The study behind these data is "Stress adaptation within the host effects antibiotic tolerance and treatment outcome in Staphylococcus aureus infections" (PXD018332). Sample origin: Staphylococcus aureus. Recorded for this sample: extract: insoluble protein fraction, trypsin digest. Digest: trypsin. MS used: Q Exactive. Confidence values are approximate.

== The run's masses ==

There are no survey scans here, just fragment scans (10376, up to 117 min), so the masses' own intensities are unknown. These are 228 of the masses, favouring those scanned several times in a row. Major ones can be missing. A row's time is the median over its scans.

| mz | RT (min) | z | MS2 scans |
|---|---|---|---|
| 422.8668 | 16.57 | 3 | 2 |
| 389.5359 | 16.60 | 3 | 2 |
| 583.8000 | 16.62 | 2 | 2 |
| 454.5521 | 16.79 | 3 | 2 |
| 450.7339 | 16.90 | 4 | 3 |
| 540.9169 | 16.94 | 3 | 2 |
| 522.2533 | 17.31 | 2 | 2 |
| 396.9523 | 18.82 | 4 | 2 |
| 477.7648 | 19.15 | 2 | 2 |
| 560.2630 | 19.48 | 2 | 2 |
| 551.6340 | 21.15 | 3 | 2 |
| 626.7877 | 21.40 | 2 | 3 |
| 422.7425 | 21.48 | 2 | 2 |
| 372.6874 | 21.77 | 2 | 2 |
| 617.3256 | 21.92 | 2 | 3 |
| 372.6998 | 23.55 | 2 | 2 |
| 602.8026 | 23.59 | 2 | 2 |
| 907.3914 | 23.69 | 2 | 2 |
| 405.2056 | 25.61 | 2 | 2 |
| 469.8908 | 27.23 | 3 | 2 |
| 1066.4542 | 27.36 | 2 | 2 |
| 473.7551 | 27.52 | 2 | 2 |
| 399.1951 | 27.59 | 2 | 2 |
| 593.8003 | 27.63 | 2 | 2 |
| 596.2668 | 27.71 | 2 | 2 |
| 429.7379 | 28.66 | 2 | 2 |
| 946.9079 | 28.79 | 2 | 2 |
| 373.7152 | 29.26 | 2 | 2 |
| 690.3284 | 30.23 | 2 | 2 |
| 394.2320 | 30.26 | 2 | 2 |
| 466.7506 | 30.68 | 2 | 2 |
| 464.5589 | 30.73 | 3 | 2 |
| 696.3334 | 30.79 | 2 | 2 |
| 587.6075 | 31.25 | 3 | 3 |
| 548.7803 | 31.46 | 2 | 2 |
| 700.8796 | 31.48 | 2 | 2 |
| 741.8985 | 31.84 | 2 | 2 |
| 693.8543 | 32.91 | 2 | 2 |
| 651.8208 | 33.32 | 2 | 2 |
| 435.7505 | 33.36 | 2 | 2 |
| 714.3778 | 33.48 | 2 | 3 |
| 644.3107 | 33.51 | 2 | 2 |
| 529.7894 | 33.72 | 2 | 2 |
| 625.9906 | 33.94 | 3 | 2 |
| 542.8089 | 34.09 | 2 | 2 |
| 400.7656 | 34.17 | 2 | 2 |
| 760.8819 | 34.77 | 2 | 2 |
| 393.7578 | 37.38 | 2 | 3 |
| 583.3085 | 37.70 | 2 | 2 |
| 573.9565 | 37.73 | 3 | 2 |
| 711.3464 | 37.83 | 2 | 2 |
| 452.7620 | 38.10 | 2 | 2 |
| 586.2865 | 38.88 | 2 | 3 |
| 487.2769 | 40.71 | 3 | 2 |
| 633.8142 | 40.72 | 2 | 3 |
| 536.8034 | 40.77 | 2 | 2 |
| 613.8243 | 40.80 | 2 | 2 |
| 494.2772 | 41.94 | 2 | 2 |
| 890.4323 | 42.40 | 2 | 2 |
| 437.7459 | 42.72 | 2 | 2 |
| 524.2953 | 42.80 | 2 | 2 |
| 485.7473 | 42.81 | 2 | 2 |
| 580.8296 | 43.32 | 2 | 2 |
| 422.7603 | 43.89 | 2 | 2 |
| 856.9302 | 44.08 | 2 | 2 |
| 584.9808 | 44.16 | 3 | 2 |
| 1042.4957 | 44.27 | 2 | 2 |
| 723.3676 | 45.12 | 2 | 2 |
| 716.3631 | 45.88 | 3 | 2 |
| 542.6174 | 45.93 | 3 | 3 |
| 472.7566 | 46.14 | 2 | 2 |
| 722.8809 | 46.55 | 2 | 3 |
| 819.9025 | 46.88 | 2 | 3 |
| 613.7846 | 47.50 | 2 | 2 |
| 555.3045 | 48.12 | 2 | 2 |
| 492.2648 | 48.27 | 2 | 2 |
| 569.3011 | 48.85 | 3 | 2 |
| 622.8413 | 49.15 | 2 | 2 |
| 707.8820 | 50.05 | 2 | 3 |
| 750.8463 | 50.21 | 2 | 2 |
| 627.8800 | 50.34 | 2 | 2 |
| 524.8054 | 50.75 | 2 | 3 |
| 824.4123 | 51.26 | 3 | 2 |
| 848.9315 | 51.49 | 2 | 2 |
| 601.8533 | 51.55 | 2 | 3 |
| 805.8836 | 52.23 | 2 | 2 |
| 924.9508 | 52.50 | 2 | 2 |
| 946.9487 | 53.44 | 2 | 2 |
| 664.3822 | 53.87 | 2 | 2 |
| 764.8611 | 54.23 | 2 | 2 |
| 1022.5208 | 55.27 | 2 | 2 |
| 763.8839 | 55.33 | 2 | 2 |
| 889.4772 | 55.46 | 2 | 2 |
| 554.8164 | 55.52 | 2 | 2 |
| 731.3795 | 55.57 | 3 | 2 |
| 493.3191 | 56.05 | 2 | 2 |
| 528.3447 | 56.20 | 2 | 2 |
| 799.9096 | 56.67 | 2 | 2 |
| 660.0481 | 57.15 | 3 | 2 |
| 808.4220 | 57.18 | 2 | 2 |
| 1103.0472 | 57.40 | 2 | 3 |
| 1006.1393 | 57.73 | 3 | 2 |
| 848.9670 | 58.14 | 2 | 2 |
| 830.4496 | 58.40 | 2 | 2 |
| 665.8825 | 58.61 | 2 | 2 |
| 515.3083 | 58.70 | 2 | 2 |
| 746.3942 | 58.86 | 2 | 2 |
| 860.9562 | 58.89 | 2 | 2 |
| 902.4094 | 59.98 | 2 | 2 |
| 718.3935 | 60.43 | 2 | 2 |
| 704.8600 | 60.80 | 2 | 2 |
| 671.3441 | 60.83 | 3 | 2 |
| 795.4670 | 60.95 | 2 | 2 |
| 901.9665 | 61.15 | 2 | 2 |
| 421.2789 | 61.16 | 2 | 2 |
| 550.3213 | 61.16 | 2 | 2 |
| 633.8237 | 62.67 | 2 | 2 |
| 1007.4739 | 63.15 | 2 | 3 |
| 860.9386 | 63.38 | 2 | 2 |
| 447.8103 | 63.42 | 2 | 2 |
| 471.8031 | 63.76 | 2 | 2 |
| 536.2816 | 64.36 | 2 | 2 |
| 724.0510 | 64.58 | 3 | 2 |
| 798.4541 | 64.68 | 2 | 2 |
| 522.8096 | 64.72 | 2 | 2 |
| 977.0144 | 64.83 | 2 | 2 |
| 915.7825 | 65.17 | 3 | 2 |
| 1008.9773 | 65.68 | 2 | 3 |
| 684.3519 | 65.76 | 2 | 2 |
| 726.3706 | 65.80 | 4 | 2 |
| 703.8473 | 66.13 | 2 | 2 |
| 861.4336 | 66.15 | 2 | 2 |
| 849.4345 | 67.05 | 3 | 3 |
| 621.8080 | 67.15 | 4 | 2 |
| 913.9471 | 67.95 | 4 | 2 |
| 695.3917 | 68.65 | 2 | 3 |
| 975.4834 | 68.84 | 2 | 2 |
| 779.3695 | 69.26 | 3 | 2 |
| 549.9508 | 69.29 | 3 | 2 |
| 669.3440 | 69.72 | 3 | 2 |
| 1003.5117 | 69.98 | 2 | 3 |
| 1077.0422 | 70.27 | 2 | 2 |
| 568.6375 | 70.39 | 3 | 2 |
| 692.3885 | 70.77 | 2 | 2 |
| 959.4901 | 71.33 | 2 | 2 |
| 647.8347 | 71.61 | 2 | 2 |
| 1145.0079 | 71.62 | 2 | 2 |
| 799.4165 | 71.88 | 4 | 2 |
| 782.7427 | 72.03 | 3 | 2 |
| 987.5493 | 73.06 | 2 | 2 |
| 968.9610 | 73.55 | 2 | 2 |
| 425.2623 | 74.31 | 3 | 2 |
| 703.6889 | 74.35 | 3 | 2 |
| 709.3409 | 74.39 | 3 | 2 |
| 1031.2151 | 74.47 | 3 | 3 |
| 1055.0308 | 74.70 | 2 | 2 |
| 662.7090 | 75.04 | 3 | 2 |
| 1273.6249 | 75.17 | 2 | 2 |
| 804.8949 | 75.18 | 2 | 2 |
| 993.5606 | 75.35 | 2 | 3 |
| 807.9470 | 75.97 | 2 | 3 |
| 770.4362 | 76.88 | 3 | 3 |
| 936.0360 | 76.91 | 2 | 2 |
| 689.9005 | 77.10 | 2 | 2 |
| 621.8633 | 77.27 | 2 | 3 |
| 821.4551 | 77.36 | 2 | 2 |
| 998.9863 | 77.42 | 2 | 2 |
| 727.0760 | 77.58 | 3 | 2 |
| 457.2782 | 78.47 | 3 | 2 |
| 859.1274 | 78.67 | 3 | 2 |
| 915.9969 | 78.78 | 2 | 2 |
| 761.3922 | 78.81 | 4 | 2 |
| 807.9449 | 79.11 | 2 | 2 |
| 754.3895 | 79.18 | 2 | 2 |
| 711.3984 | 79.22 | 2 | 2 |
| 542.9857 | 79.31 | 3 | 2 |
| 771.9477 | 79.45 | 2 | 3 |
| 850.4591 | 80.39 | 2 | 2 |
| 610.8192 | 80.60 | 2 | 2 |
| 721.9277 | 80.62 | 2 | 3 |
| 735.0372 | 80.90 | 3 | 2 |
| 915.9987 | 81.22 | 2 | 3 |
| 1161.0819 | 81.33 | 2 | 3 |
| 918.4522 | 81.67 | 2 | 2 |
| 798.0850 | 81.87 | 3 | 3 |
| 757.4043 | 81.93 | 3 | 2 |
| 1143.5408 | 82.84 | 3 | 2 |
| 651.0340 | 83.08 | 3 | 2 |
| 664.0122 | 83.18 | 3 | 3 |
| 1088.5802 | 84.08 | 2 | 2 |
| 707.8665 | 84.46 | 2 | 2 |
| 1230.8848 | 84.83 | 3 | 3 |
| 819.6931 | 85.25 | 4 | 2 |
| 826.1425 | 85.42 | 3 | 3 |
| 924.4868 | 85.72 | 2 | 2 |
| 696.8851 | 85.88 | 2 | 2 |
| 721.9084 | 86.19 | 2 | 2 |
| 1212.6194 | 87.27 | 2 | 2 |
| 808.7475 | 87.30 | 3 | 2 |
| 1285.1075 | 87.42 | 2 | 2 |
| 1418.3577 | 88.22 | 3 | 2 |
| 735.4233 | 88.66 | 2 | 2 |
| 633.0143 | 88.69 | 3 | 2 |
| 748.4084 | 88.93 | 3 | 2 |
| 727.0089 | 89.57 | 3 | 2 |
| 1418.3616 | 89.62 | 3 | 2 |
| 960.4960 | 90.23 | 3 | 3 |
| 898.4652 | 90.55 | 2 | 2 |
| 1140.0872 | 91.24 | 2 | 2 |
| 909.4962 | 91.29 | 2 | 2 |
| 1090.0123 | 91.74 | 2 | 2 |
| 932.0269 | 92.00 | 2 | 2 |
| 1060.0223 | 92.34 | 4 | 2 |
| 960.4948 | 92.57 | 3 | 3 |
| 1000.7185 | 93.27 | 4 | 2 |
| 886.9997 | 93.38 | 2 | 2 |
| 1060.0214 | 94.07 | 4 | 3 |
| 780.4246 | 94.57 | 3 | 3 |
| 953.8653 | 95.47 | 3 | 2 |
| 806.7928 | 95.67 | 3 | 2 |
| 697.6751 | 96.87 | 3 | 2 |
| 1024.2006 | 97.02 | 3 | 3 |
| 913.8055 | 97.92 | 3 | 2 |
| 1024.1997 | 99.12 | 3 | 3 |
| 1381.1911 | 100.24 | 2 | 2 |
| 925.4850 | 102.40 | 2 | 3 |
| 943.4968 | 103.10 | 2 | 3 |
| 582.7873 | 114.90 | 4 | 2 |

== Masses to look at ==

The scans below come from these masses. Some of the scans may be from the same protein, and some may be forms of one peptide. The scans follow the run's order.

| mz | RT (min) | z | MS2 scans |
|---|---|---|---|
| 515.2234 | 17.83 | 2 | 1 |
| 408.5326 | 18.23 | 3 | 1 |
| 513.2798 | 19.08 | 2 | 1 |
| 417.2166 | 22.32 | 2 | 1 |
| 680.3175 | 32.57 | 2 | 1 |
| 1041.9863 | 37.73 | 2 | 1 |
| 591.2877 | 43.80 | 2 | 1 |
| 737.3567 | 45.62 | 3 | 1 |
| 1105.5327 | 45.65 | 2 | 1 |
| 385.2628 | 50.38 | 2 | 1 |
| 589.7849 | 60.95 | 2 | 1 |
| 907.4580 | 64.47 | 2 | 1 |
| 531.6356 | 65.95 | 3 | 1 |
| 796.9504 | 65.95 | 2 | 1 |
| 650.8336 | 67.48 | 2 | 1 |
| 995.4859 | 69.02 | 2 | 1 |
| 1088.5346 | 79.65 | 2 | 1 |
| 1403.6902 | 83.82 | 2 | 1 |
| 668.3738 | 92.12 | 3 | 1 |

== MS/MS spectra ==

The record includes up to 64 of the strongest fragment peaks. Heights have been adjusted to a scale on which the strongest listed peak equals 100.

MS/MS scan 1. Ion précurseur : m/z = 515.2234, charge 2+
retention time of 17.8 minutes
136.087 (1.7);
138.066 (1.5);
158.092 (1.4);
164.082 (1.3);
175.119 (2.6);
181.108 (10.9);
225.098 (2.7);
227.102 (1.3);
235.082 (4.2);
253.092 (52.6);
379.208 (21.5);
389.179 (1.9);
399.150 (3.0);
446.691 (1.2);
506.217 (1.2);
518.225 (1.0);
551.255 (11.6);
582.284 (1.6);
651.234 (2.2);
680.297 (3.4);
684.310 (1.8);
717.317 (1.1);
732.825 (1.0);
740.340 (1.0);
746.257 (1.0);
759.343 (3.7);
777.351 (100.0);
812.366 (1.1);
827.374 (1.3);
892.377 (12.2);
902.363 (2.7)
Fragment assignments: 175.119 (y1), 379.208 (y3), 551.255 (y5), 680.297 (y6), 777.351 (y7), 389.179 (y7^2), 892.377 (y8), 446.691 (y8^2), 253.092 (b2), 651.234 (b6), 158.092 (y1-NH3), 759.343 (y7-H2O), 235.082 (b2-H2O), 225.098 (a2), 506.217 (precursor-H2O^2), 227.102 (internal PE), 399.150 (internal DPEG)
Possible identities:
1. HDPEGDFGR - 99%
Protein: Regulatory protein MsrR (msrR, Q931S1)

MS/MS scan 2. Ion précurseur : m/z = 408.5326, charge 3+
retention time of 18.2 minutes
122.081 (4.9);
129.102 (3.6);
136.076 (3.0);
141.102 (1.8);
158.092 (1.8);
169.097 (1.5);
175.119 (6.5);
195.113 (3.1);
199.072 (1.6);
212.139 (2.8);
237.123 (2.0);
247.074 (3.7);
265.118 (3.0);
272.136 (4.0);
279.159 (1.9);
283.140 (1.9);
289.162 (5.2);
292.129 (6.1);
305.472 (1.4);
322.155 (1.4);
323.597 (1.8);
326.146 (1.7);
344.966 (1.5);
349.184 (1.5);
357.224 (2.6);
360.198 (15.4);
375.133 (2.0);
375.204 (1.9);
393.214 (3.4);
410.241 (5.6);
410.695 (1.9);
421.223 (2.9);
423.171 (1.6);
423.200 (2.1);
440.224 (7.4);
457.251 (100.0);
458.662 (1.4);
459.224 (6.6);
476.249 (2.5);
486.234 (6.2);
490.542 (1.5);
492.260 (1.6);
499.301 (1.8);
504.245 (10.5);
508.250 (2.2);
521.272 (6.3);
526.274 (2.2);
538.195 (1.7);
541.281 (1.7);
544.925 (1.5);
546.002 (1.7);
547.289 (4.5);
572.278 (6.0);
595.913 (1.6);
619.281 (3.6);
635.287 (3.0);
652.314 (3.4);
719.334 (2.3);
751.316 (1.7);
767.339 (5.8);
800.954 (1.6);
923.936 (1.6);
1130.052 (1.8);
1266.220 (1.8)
Fragment assignments: 175.119 (y1), 289.162 (y2), 360.198 (y3), 457.251 (y4), 572.278 (y5), 393.214 (b3), 521.272 (b4), 652.314 (b5), 767.339 (b6), 158.092 (y1-NH3), 272.136 (y2-NH3), 440.224 (y4-NH3), 212.139 (b2-H2O), 375.204 (b3-H2O), 504.245 (b4-NH3), 635.287 (b5-NH3), 141.102 (internal PA-CO), 169.097 (internal PA), 237.123 (internal TY-CO), 247.074 (internal MD), 265.118 (internal TY), 283.140 (internal PAN), 292.129 (internal YQ), 375.133 (internal QMD), 423.171 (internal YQM), 538.195 (internal YQMD), 136.076 (imm(Y))
Possible identities:
1. KTYQMDPANR - 99%
Protein: Delta-aminolevulinic acid dehydratase (hemB, P64333)

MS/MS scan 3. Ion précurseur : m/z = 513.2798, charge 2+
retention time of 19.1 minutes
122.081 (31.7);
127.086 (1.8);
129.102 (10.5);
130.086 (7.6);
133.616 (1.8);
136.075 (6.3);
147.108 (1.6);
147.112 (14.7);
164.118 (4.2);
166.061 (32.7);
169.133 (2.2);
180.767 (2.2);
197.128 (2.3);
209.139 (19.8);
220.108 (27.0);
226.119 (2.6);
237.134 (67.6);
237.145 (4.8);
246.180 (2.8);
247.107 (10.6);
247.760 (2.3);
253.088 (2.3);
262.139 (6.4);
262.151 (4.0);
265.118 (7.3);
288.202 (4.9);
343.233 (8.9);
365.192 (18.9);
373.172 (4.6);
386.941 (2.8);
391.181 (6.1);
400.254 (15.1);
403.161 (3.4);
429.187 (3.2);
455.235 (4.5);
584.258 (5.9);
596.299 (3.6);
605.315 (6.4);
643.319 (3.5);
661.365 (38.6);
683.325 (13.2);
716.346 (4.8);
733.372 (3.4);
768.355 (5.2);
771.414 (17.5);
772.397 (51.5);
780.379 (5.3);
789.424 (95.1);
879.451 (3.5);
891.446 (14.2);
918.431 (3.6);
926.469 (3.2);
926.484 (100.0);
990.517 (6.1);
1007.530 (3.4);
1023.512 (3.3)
Fragment assignments: 147.112 (y1), 246.180 (y2), 343.233 (y3), 400.254 (y4), 661.365 (y6), 789.424 (y7), 926.484 (y8), 237.134 (b2), 365.192 (b3), 683.325 (b6), 780.379 (b7), 879.451 (b8), 129.102 (y1-H2O), 130.086 (y1-NH3), 772.397 (y7-NH3), 455.235 (y8-NH3^2), 209.139 (a2), 169.133 (internal PV-CO), 197.128 (internal PV)
Possible identities:
1. VHQFNGPVK - 99%
Protein: Regulatory protein MsrR (msrR, Q931S1)

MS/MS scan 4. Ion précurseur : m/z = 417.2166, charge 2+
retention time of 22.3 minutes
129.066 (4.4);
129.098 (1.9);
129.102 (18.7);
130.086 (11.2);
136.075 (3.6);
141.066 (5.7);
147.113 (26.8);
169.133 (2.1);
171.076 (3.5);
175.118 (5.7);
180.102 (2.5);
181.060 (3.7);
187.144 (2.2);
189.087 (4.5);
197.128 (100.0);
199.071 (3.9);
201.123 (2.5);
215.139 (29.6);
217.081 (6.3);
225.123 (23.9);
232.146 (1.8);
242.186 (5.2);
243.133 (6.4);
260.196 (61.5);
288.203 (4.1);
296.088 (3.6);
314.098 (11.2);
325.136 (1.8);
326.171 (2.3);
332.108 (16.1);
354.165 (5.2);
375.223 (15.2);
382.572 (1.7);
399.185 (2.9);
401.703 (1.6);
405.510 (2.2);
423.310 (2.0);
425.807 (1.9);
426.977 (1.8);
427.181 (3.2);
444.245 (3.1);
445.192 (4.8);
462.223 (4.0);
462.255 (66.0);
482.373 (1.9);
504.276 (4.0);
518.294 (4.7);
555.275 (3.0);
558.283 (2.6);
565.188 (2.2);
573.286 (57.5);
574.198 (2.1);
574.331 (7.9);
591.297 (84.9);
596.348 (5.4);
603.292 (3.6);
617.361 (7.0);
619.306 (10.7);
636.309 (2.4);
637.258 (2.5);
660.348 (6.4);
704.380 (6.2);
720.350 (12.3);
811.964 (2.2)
Fragment assignments: 147.113 (y1), 260.196 (y2), 375.223 (y3), 462.255 (y4), 591.297 (y5), 704.380 (y6), 243.133 (b2), 129.102 (y1-H2O), 130.086 (y1-NH3), 242.186 (y2-H2O), 444.245 (y4-H2O), 573.286 (y5-H2O), 225.123 (b2-H2O), 354.165 (b3-H2O), 215.139 (a2), 189.087 (internal ES-CO), 199.071 (internal ES-H2O), 217.081 (internal ES), 314.098 (internal ESD-H2O), 332.108 (internal ESD), 445.192 (internal LESD)
Possible identities:
1. ELESDLK - 99%
Protein: Delta-aminolevulinic acid dehydratase (hemB, P64333)

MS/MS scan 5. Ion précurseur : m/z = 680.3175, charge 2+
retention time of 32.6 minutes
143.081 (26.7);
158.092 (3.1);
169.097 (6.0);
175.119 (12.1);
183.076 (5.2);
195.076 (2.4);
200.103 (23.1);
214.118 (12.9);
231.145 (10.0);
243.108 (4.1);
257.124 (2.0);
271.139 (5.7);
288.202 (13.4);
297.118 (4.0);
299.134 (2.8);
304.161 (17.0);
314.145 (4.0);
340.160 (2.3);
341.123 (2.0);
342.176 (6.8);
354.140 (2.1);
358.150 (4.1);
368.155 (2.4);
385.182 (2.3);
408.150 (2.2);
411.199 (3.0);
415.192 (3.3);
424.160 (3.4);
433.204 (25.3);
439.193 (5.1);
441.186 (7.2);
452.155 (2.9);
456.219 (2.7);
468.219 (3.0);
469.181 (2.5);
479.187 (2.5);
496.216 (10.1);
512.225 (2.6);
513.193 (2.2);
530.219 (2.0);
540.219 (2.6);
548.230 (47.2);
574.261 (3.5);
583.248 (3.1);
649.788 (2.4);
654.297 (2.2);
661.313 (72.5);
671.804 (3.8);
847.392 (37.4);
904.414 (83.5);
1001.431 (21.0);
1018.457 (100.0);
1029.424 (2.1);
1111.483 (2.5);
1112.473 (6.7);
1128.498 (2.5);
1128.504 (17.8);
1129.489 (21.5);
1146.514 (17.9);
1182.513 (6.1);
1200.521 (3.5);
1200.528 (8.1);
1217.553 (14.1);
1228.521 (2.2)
Fragment assignments: 175.119 (y1), 304.161 (y2), 433.204 (y3), 548.230 (y4), 661.313 (y5), 847.392 (y6), 904.414 (y7), 1018.457 (y8), 1146.514 (y9), 1217.553 (y10), 143.081 (b2), 214.118 (b3), 342.176 (b4), 456.219 (b5), 158.092 (y1-NH3), 415.192 (y3-H2O), 530.219 (y4-H2O), 1001.431 (y8-NH3), 1128.504 (y9-H2O), 1129.489 (y9-NH3), 1200.528 (y10-NH3), 439.193 (b5-NH3), 496.216 (b6-NH3), 671.804 (precursor-NH3^2), 200.103 (internal AQ), 243.108 (internal QN), 271.139 (internal AAQ), 314.145 (internal AQN), 358.150 (internal NGW), 385.182 (internal AAQN)
Possible identities:
1. AAAQNGWIDEER - 99%
Protein: Delta-aminolevulinic acid dehydratase (hemB, P64333)

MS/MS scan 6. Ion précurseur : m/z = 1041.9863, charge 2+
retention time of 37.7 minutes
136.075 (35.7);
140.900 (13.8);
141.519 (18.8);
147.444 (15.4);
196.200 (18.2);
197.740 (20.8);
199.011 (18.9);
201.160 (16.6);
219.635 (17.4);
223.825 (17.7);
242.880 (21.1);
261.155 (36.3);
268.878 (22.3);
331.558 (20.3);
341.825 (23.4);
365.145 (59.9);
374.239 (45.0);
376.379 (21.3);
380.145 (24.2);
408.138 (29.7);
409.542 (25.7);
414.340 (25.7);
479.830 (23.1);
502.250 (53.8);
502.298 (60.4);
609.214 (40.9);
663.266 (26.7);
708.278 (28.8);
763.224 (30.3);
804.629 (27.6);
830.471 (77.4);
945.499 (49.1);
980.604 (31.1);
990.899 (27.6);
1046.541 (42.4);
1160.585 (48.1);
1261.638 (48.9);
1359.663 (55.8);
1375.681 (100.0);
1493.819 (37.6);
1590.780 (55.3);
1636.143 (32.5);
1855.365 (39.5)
Fragment assignments: 261.155 (y2), 374.239 (y3), 502.298 (y4), 830.471 (y8), 945.499 (y9), 1046.541 (y10), 1160.585 (y11), 1261.638 (y12), 1375.681 (y13), 365.145 (b3), 609.214 (b5), 708.278 (b6), 380.145 (internal SYE), 408.138 (internal YED), 136.075 (imm(Y))
Possible identities:
1. NSYEDVNTNTDGSALQINK - 99%
Protein: Regulatory protein MsrR (msrR, Q931S1)

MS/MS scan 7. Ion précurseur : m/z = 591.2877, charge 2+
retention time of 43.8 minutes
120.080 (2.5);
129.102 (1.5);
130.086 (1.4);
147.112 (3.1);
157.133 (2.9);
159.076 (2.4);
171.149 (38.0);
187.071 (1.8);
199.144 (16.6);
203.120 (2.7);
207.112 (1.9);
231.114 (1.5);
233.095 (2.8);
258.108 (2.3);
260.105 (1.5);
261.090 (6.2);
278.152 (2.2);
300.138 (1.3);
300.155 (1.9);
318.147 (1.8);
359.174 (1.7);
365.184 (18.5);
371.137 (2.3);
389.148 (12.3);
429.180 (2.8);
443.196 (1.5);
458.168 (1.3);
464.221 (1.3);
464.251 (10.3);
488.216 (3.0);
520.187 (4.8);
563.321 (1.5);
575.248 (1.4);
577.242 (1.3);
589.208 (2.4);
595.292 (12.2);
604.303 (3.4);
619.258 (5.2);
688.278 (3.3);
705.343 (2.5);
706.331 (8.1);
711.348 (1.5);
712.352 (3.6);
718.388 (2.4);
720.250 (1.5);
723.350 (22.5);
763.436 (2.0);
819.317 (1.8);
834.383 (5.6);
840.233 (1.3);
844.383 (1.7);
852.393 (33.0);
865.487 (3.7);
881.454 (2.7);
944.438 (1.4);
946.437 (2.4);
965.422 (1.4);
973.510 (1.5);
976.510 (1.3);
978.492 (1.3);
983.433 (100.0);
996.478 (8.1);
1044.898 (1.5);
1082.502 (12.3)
Fragment assignments: 147.112 (y1), 278.152 (y2), 365.184 (y3), 464.251 (y4), 595.292 (y5), 723.350 (y6), 852.393 (y7), 983.433 (y8), 1082.502 (y9), 199.144 (b2), 129.102 (y1-H2O), 130.086 (y1-NH3), 705.343 (y6-H2O), 834.383 (y7-H2O), 965.422 (y8-H2O), 171.149 (a2), 203.120 (internal VM-CO), 231.114 (internal VM), 233.095 (internal ME-CO), 258.108 (internal EQ), 260.105 (internal QM), 261.090 (internal ME), 300.138 (internal MVS-H2O), 318.147 (internal MVS), 359.174 (internal QMV), 371.137 (internal MEQ-H2O), 389.148 (internal MEQ), 488.216 (internal VMEQ), 520.187 (internal MEQM)
Possible identities:
1. VVMEQMVSMK - 99%
Protein: Delta-aminolevulinic acid dehydratase (hemB, P64333)

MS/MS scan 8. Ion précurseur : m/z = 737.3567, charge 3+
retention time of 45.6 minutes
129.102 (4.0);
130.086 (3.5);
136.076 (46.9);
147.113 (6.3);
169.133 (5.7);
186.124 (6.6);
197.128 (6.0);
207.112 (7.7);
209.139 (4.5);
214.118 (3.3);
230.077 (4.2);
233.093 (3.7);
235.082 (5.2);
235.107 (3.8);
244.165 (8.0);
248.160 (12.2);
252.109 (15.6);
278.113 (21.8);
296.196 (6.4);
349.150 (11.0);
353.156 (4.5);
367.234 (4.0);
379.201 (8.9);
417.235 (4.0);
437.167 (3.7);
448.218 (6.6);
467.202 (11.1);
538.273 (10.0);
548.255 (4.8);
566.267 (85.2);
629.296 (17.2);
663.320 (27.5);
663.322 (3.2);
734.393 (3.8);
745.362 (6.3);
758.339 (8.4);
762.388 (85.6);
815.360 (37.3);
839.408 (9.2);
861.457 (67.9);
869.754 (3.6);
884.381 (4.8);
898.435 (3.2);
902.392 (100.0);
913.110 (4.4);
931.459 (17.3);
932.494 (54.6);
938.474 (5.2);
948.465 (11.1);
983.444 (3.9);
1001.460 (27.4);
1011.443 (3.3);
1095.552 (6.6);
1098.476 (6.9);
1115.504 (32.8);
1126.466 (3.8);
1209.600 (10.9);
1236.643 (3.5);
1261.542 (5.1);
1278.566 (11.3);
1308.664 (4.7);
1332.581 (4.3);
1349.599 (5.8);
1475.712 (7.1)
Fragment assignments: 147.113 (y1), 248.160 (y2), 379.201 (y3), 629.296 (y5), 758.339 (y6), 815.360 (y7), 902.392 (y8), 1001.460 (y9), 1115.504 (y10), 1278.566 (y11), 1349.599 (y12), 252.109 (b2), 353.156 (b3), 467.202 (b4), 566.267 (b5), 663.320 (b6), 762.388 (b7), 861.457 (b8), 932.494 (b9), 1095.552 (b10), 1209.600 (b11), 1308.664 (b12), 129.102 (y1-H2O), 130.086 (y1-NH3), 448.218 (y4-H2O), 884.381 (y8-H2O), 983.444 (y9-H2O), 1098.476 (y10-NH3), 1261.542 (y11-NH3), 1332.581 (y12-NH3), 235.082 (b2-NH3), 548.255 (b5-H2O), 745.362 (b7-NH3), 538.273 (a5), 734.393 (a7), 169.133 (internal VP-CO), 186.124 (internal NV-CO), 197.128 (internal VP), 207.112 (internal AY-CO), 214.118 (internal NV), 235.107 (internal AY), 278.113 (internal YN), 296.196 (internal VPV), 349.150 (internal AYN), 367.234 (internal PVVA), 437.167 (internal SGEY), 136.076 (imm(Y))
Possible identities:
1. NHTNVPVVAYNVSGEYSMTK - 99%
Protein: Delta-aminolevulinic acid dehydratase (hemB, P64333)

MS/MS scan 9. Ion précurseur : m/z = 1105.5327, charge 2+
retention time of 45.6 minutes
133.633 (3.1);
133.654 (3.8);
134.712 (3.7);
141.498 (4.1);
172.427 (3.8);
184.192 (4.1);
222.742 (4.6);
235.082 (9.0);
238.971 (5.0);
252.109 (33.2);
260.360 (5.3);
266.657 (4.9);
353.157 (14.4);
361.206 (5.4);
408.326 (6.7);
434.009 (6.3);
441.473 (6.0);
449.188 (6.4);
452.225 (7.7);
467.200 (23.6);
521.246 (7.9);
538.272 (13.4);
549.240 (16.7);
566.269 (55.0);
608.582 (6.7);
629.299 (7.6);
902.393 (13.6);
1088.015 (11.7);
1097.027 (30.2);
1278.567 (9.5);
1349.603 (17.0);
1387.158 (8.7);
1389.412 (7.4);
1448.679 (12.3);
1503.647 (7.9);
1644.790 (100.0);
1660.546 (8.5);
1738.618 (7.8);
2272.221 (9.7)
The same neutral mass as scan 8, in a different charge state and at about the same time. Shared peaks include scan 8's b2, b3, b4, b5, y5, y8, y11 and y12.
Fragment assignments: 629.299 (y5), 902.393 (y8), 1278.567 (y11), 1349.603 (y12), 1448.679 (y13), 1644.790 (y15), 252.109 (b2), 353.157 (b3), 467.200 (b4), 566.269 (b5), 235.082 (b2-NH3), 449.188 (b4-H2O), 549.240 (b5-NH3), 538.272 (a5), 1097.027 (precursor-NH3^2), 452.225 (internal HTNV)
Possible identities:
1. NHTNVPVVAYNVSGEYSMTK - 90%
Protein: Delta-aminolevulinic acid dehydratase (hemB, P64333)

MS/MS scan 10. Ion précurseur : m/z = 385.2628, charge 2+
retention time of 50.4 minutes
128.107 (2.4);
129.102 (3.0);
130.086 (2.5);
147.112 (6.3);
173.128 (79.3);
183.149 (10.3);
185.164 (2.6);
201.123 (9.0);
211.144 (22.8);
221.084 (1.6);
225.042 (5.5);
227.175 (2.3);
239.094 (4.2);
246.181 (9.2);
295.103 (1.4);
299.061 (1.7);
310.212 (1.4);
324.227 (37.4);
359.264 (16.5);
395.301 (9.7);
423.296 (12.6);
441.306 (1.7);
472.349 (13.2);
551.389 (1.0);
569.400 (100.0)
Fragment assignments: 147.112 (y1), 246.181 (y2), 359.264 (y3), 472.349 (y4), 569.400 (y5), 201.123 (b2), 129.102 (y1-H2O), 130.086 (y1-NH3), 173.128 (a2), 183.149 (internal LP-CO), 211.144 (internal LP), 227.175 (internal LL), 324.227 (internal LPL), 423.296 (internal PLLV)
Possible identities:
1. SLPLLVK - 99%
Protein: Delta-aminolevulinic acid dehydratase (hemB, P64333)

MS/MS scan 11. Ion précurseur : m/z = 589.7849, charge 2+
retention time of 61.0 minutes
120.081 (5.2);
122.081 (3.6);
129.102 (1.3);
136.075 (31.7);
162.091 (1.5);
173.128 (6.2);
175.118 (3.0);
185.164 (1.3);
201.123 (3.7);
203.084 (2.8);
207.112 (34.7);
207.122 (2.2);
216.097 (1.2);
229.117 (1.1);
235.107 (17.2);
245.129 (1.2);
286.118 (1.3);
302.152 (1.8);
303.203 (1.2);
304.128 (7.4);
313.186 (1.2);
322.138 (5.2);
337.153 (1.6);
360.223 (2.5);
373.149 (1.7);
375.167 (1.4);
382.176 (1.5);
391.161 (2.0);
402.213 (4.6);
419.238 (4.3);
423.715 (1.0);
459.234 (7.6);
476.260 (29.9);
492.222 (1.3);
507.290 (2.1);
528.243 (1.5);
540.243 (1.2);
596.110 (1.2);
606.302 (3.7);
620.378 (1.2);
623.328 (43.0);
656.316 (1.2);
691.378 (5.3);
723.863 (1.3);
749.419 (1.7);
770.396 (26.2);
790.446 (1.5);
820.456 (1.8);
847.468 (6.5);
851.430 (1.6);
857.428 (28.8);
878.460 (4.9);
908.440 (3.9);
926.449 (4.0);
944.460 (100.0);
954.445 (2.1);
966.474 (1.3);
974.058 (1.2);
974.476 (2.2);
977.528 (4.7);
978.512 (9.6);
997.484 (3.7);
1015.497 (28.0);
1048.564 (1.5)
Fragment assignments: 175.118 (y1), 419.238 (y3), 476.260 (y4), 623.328 (y5), 770.396 (y6), 857.428 (y7), 944.460 (y8), 1015.497 (y9), 235.107 (b2), 322.138 (b3), 402.213 (y3-NH3), 459.234 (y4-NH3), 606.302 (y5-NH3), 926.449 (y8-H2O), 997.484 (y9-H2O), 304.128 (b3-H2O), 391.161 (b4-H2O), 207.112 (a2), 245.129 (internal PF), 382.176 (internal SFF), 120.081 (imm(F)), 136.075 (imm(Y))
Possible identities:
1. YASSFFGPFR - 99%
Protein: Delta-aminolevulinic acid dehydratase (hemB, P64333)

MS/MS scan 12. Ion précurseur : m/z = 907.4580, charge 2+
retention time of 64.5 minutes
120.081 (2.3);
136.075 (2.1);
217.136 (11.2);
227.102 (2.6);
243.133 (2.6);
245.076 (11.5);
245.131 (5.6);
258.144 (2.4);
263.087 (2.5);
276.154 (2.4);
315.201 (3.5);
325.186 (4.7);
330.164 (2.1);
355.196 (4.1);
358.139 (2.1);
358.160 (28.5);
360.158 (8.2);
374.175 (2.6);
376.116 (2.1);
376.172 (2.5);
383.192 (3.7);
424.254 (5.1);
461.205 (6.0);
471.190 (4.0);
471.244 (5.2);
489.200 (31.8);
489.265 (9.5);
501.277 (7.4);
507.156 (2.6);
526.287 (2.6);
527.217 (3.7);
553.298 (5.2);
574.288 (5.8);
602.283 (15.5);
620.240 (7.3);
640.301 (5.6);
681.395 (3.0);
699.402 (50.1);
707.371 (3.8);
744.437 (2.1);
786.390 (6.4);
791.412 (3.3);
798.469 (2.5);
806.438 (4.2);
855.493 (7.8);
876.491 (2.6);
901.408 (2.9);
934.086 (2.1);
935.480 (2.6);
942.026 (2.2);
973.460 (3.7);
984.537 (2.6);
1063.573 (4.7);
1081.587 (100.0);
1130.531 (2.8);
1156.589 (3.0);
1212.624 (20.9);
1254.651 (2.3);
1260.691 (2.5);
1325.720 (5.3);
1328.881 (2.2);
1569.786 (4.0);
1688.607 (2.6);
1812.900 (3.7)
Fragment assignments: 276.154 (y2), 489.265 (y4), 699.402 (y6), 798.469 (y7), 855.493 (y8), 984.537 (y9), 1081.587 (y10), 1212.624 (y11), 1325.720 (y12), 1569.786 (y14), 245.131 (b2), 360.158 (b3), 489.200 (b4), 602.283 (b5), 258.144 (y2-H2O), 681.395 (y6-H2O), 1063.573 (y10-H2O), 471.190 (b4-H2O), 217.136 (a2), 461.205 (a4), 574.288 (a5), 227.102 (internal PE), 243.133 (internal EL), 245.076 (internal DE), 325.186 (internal PIN), 358.139 (internal MPE), 358.160 (internal IDE), 374.175 (internal ELM), 383.192 (internal PEGV), 424.254 (internal VPIN), 471.244 (internal IDEL), 553.298 (internal PINVE)
Possible identities:
1. MIDELMPEGVPINVEK - 99%
Protein: Regulatory protein MsrR (msrR, Q931S1)

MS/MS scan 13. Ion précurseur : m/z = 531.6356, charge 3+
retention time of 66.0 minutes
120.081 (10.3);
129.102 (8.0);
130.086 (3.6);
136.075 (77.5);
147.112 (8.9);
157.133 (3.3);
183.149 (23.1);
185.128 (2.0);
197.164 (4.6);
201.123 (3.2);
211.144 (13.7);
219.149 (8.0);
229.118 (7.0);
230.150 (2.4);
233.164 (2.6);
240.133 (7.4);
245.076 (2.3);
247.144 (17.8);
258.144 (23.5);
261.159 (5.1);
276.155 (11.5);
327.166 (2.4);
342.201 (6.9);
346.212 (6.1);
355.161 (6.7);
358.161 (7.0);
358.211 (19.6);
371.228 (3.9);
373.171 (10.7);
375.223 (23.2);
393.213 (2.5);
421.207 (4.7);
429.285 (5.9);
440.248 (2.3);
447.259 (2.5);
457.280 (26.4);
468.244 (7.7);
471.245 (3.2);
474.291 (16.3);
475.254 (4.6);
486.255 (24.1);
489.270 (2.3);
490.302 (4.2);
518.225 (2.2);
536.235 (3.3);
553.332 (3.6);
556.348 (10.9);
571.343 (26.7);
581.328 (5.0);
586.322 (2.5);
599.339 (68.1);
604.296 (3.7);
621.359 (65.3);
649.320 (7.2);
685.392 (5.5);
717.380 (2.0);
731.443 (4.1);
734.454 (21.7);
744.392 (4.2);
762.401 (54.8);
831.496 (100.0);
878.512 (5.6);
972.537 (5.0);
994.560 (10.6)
Fragment assignments: 147.112 (y1), 276.155 (y2), 375.223 (y3), 474.291 (y4), 621.359 (y5), 831.496 (y7), 994.560 (y8), 258.144 (b2), 373.171 (b3), 486.255 (b4), 599.339 (b5), 762.401 (b6), 972.537 (b8), 129.102 (y1-H2O), 130.086 (y1-NH3), 489.270 (y8-NH3^2), 240.133 (b2-H2O), 355.161 (b3-H2O), 468.244 (b4-H2O), 581.328 (b5-H2O), 744.392 (b6-H2O), 230.150 (a2), 571.343 (a5), 183.149 (internal PI-CO), 201.123 (internal DL-CO), 211.144 (internal PI), 219.149 (internal FV-CO), 229.118 (internal DL), 233.164 (internal IF-CO), 245.076 (internal ED), 247.144 (internal FV), 261.159 (internal IF), 342.201 (internal DLI), 346.212 (internal FVV), 358.161 (internal EDL), 358.211 (internal PIF), 457.280 (internal PIFV), 471.245 (internal EDLI), 475.254 (internal FVVE), 556.348 (internal PIFVV), 685.392 (internal PIFVVE), 120.081 (imm(F)), 136.075 (imm(Y))
Possible identities:
1. KEDLIYPIFVVEK - 99%
Protein: Delta-aminolevulinic acid dehydratase (hemB, P64333)

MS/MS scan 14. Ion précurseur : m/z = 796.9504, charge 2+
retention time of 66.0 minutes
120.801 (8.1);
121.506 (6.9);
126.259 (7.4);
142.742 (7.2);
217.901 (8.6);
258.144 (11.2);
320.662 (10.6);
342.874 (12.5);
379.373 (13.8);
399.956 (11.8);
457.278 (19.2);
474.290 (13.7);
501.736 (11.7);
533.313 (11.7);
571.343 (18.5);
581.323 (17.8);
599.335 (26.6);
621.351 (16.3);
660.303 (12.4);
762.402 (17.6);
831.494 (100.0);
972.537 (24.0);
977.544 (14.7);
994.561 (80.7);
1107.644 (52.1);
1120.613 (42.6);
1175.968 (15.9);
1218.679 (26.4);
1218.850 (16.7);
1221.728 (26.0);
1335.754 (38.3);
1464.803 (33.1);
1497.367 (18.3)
Same neutral mass as scan 13, at another charge and at about the same time. The peaks in common include that scan's b2, b5, b6, b8, y4, y5, y7 and y8.
Fragment assignments: 474.290 (y4), 621.351 (y5), 831.494 (y7), 994.561 (y8), 1107.644 (y9), 1335.754 (y11), 1464.803 (y12), 258.144 (b2), 599.335 (b5), 762.402 (b6), 972.537 (b8), 1218.679 (b10), 581.323 (b5-H2O), 571.343 (a5), 457.278 (internal PIFV)
Possible identities:
1. KEDLIYPIFVVEK - 99%
Protein: Delta-aminolevulinic acid dehydratase (hemB, P64333)

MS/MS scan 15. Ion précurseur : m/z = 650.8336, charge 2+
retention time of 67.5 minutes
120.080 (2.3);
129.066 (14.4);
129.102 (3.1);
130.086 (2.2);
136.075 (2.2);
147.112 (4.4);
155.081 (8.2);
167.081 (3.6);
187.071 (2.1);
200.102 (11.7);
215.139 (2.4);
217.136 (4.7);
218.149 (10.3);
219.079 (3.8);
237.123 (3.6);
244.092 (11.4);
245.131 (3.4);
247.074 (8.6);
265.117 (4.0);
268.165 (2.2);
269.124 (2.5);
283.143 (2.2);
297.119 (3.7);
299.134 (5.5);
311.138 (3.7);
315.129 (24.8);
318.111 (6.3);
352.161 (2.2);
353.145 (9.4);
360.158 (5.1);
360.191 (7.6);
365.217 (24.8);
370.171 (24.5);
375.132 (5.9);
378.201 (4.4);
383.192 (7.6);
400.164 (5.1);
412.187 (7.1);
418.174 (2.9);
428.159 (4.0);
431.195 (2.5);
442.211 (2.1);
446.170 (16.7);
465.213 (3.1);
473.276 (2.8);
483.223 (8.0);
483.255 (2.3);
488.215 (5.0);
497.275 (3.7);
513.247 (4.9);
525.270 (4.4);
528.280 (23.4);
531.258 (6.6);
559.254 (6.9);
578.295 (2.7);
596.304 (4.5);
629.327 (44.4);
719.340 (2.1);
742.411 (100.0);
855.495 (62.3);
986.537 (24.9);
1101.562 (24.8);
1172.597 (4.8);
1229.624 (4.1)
Fragment assignments: 147.112 (y1), 218.149 (y2), 365.217 (y3), 528.280 (y4), 629.327 (y5), 742.411 (y6), 855.495 (y7), 986.537 (y8), 1101.562 (y9), 1172.597 (y10), 1229.624 (y11), 129.066 (b2), 200.102 (b3), 315.129 (b4), 446.170 (b5), 559.254 (b6), 129.102 (y1-H2O), 130.086 (y1-NH3), 578.295 (y10-NH3^2), 297.119 (b4-H2O), 428.159 (b5-H2O), 418.174 (a5), 531.258 (a6), 187.071 (internal AD), 215.139 (internal IT), 217.136 (internal MI-CO), 219.079 (internal DM-CO), 237.123 (internal TY-CO), 244.092 (internal GAD), 245.131 (internal MI), 247.074 (internal DM), 265.117 (internal TY), 283.143 (internal YF-CO), 311.138 (internal YF), 318.111 (internal ADM), 360.158 (internal DMI), 360.191 (internal ITY-H2O), 375.132 (internal GADM), 378.201 (internal ITY), 412.187 (internal TYF), 431.195 (internal ADMI), 483.223 (internal TYFA), 525.270 (internal ITYF), 120.080 (imm(F)), 136.075 (imm(Y))
Possible identities:
1. AGADMIITYFAK - 99%
Protein: Delta-aminolevulinic acid dehydratase (hemB, P64333)

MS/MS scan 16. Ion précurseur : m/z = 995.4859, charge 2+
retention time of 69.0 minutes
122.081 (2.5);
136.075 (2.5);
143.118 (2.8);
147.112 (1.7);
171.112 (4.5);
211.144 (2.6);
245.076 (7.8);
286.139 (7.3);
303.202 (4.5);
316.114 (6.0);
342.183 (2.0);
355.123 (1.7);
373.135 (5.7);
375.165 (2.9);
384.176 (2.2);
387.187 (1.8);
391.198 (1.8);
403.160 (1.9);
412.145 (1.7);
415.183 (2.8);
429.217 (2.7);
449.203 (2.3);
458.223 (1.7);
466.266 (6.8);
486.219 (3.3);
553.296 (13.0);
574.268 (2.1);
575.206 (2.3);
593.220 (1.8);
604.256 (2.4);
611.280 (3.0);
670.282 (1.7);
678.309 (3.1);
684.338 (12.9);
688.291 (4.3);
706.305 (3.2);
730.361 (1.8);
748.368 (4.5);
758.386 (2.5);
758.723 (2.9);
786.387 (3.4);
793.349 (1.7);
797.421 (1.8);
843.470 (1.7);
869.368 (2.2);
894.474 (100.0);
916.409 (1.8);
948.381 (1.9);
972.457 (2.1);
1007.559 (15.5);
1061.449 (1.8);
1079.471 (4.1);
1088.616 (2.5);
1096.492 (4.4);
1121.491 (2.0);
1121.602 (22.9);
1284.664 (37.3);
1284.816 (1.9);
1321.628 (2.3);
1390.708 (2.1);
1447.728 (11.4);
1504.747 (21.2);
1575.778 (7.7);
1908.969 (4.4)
Fragment assignments: 147.112 (y1), 303.202 (y3), 466.266 (y4), 553.296 (y5), 684.338 (y6), 797.421 (y7), 894.474 (y8), 1007.559 (y9), 1121.602 (y10), 1284.664 (y11), 1447.728 (y12), 1504.747 (y13), 1575.778 (y14), 171.112 (b2), 286.139 (b3), 415.183 (b4), 486.219 (b5), 706.305 (b7), 869.368 (b8), 1096.492 (b10), 688.291 (b7-H2O), 1079.471 (b10-NH3), 143.118 (a2), 387.187 (a4), 458.223 (a5), 678.309 (a7), 211.144 (internal IP), 245.076 (internal DE), 316.114 (internal DEA), 342.183 (internal PIM), 373.135 (internal DEAG), 391.198 (internal YNI), 429.217 (internal PIMS), 136.075 (imm(Y))
Possible identities:
1. GLDEAGYYNIPIMSYGVK - 99%
Protein: Delta-aminolevulinic acid dehydratase (hemB, P64333)

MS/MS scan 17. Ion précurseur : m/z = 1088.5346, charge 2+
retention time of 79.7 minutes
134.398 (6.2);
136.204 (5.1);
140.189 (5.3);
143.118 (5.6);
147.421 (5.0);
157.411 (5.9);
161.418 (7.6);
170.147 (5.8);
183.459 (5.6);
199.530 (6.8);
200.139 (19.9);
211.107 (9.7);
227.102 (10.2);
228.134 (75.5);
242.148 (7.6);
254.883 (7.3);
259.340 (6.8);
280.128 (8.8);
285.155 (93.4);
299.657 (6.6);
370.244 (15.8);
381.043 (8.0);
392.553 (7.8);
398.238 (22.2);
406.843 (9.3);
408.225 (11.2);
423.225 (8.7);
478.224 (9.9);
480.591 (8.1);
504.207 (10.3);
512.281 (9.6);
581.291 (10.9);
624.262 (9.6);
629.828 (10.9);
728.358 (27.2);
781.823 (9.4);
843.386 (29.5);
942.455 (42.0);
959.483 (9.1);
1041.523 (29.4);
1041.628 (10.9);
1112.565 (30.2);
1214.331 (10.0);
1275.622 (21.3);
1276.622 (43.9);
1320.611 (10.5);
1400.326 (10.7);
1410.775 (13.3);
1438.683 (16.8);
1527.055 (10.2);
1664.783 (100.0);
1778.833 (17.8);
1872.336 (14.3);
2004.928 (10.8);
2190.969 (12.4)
Fragment assignments: 423.225 (y3), 581.291 (y5), 728.358 (y6), 843.386 (y7), 942.455 (y8), 1041.523 (y9), 1112.565 (y10), 1275.622 (y11), 1438.683 (y12), 1664.783 (y14), 1778.833 (y15), 228.134 (b2), 285.155 (b3), 398.238 (b4), 512.281 (b5), 211.107 (b2-NH3), 200.139 (a2), 370.244 (a4), 227.102 (internal PE), 504.207 (internal NPEY), 624.262 (internal PEYYA)
Possible identities:
1. NLGINPEYYAVVDFTGFEK - 99%
Protein: Regulatory protein MsrR (msrR, Q931S1)

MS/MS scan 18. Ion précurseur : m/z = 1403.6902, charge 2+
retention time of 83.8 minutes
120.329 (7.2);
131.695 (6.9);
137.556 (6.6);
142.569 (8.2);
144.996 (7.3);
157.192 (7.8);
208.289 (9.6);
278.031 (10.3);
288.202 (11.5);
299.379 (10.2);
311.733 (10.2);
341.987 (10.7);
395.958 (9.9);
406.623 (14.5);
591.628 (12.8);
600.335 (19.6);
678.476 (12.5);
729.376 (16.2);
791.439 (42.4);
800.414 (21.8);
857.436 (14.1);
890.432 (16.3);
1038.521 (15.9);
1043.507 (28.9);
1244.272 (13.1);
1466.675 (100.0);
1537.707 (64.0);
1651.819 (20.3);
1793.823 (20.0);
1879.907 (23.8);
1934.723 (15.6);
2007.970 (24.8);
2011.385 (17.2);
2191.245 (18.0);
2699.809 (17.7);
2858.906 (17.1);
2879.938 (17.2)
Fragment assignments: 288.202 (y2), 791.439 (y7), 1466.675 (y13), 1537.707 (y14), 600.335 (b6), 729.376 (b7), 800.414 (b8), 857.436 (b9), 1043.507 (b11)
Possible identities:
1. TAISQVEAGADIIAPSNMMDGFVAEIR - 90%
Protein: Delta-aminolevulinic acid dehydratase (hemB, P64333)

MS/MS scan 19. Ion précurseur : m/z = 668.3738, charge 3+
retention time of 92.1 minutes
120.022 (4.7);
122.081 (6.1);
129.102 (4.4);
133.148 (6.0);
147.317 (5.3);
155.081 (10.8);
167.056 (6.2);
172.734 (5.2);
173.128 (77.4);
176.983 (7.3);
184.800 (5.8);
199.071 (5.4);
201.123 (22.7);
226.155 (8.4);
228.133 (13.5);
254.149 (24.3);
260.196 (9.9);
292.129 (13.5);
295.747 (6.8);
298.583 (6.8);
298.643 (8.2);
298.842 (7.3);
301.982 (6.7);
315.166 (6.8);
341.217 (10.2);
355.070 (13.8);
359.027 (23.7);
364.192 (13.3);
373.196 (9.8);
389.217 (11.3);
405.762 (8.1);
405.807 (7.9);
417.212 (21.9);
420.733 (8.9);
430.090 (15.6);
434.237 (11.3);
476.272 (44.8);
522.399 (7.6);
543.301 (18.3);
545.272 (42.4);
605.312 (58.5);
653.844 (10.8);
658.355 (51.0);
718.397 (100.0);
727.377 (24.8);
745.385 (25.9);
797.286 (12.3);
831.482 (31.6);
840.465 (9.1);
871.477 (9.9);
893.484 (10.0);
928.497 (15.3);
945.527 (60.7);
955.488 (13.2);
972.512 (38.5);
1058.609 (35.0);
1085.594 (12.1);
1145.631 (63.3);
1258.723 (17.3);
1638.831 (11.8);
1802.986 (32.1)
Fragment assignments: 260.196 (y2), 476.272 (y4), 605.312 (y5), 718.397 (y6), 831.482 (y7), 945.527 (y8), 1058.609 (y9), 1145.631 (y10), 1258.723 (y11), 1802.986 (y16), 201.123 (b2), 745.385 (b7), 129.102 (y1-H2O), 928.497 (y8-NH3), 893.484 (y16-NH3^2), 727.377 (b7-H2O), 840.465 (b8-H2O), 173.128 (a2), 155.081 (internal PG), 228.133 (internal LN), 254.149 (internal PGV), 292.129 (internal YQ), 315.166 (internal SLN), 341.217 (internal LNL), 417.212 (internal PGVY), 545.272 (internal PGVYQ), 658.355 (internal PGVYQI)
Possible identities:
1. SLPGVYQISLNLLESELK - 99%
Protein: Delta-aminolevulinic acid dehydratase (hemB, P64333)

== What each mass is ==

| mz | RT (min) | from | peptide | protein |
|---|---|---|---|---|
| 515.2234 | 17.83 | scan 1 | HDPEGDFGR | msrR |
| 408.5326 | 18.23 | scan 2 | KTYQMDPANR | hemB |
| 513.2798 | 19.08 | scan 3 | VHQFNGPVK | msrR |
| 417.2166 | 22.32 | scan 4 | ELESDLK | hemB |
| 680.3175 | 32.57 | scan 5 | AAAQNGWIDEER | hemB |
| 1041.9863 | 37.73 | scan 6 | NSYEDVNTNTDGSALQINK | msrR |
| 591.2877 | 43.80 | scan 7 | VVMEQMVSMK | hemB |
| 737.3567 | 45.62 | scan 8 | NHTNVPVVAYNVSGEYSMTK | hemB |
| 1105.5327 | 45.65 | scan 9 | NHTNVPVVAYNVSGEYSMTK | hemB |
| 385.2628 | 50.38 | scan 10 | SLPLLVK | hemB |
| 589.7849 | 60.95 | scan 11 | YASSFFGPFR | hemB |
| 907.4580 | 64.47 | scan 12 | MIDELMPEGVPINVEK | msrR |
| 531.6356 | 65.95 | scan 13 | KEDLIYPIFVVEK | hemB |
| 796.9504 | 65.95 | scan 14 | KEDLIYPIFVVEK | hemB |
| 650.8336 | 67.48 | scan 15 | AGADMIITYFAK | hemB |
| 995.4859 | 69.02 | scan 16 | GLDEAGYYNIPIMSYGVK | hemB |
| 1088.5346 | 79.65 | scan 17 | NLGINPEYYAVVDFTGFEK | msrR |
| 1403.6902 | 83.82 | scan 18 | TAISQVEAGADIIAPSNMMDGFVAEIR | hemB |
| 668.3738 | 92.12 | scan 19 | SLPGVYQISLNLLESELK | hemB |

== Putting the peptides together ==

- Scans 1, 3, 6, 12 and 17: 5 peptides of Regulatory protein MsrR (msrR, Q931S1). These scans cover residues 70-78, 155-189, 219-227 and 295-313 of its 327 residues.
- Scans 2, 4, 5, 7, 8, 9, 10, 11, 13, 14, 15, 16, 18 and 19: 12 peptides of Delta-aminolevulinic acid dehydratase (hemB, P64333). These scans cover residues 26-38, 47-64, 143-176, 178-205, 218-227, 233-239, 262-303 and 305-316 of its 324 residues.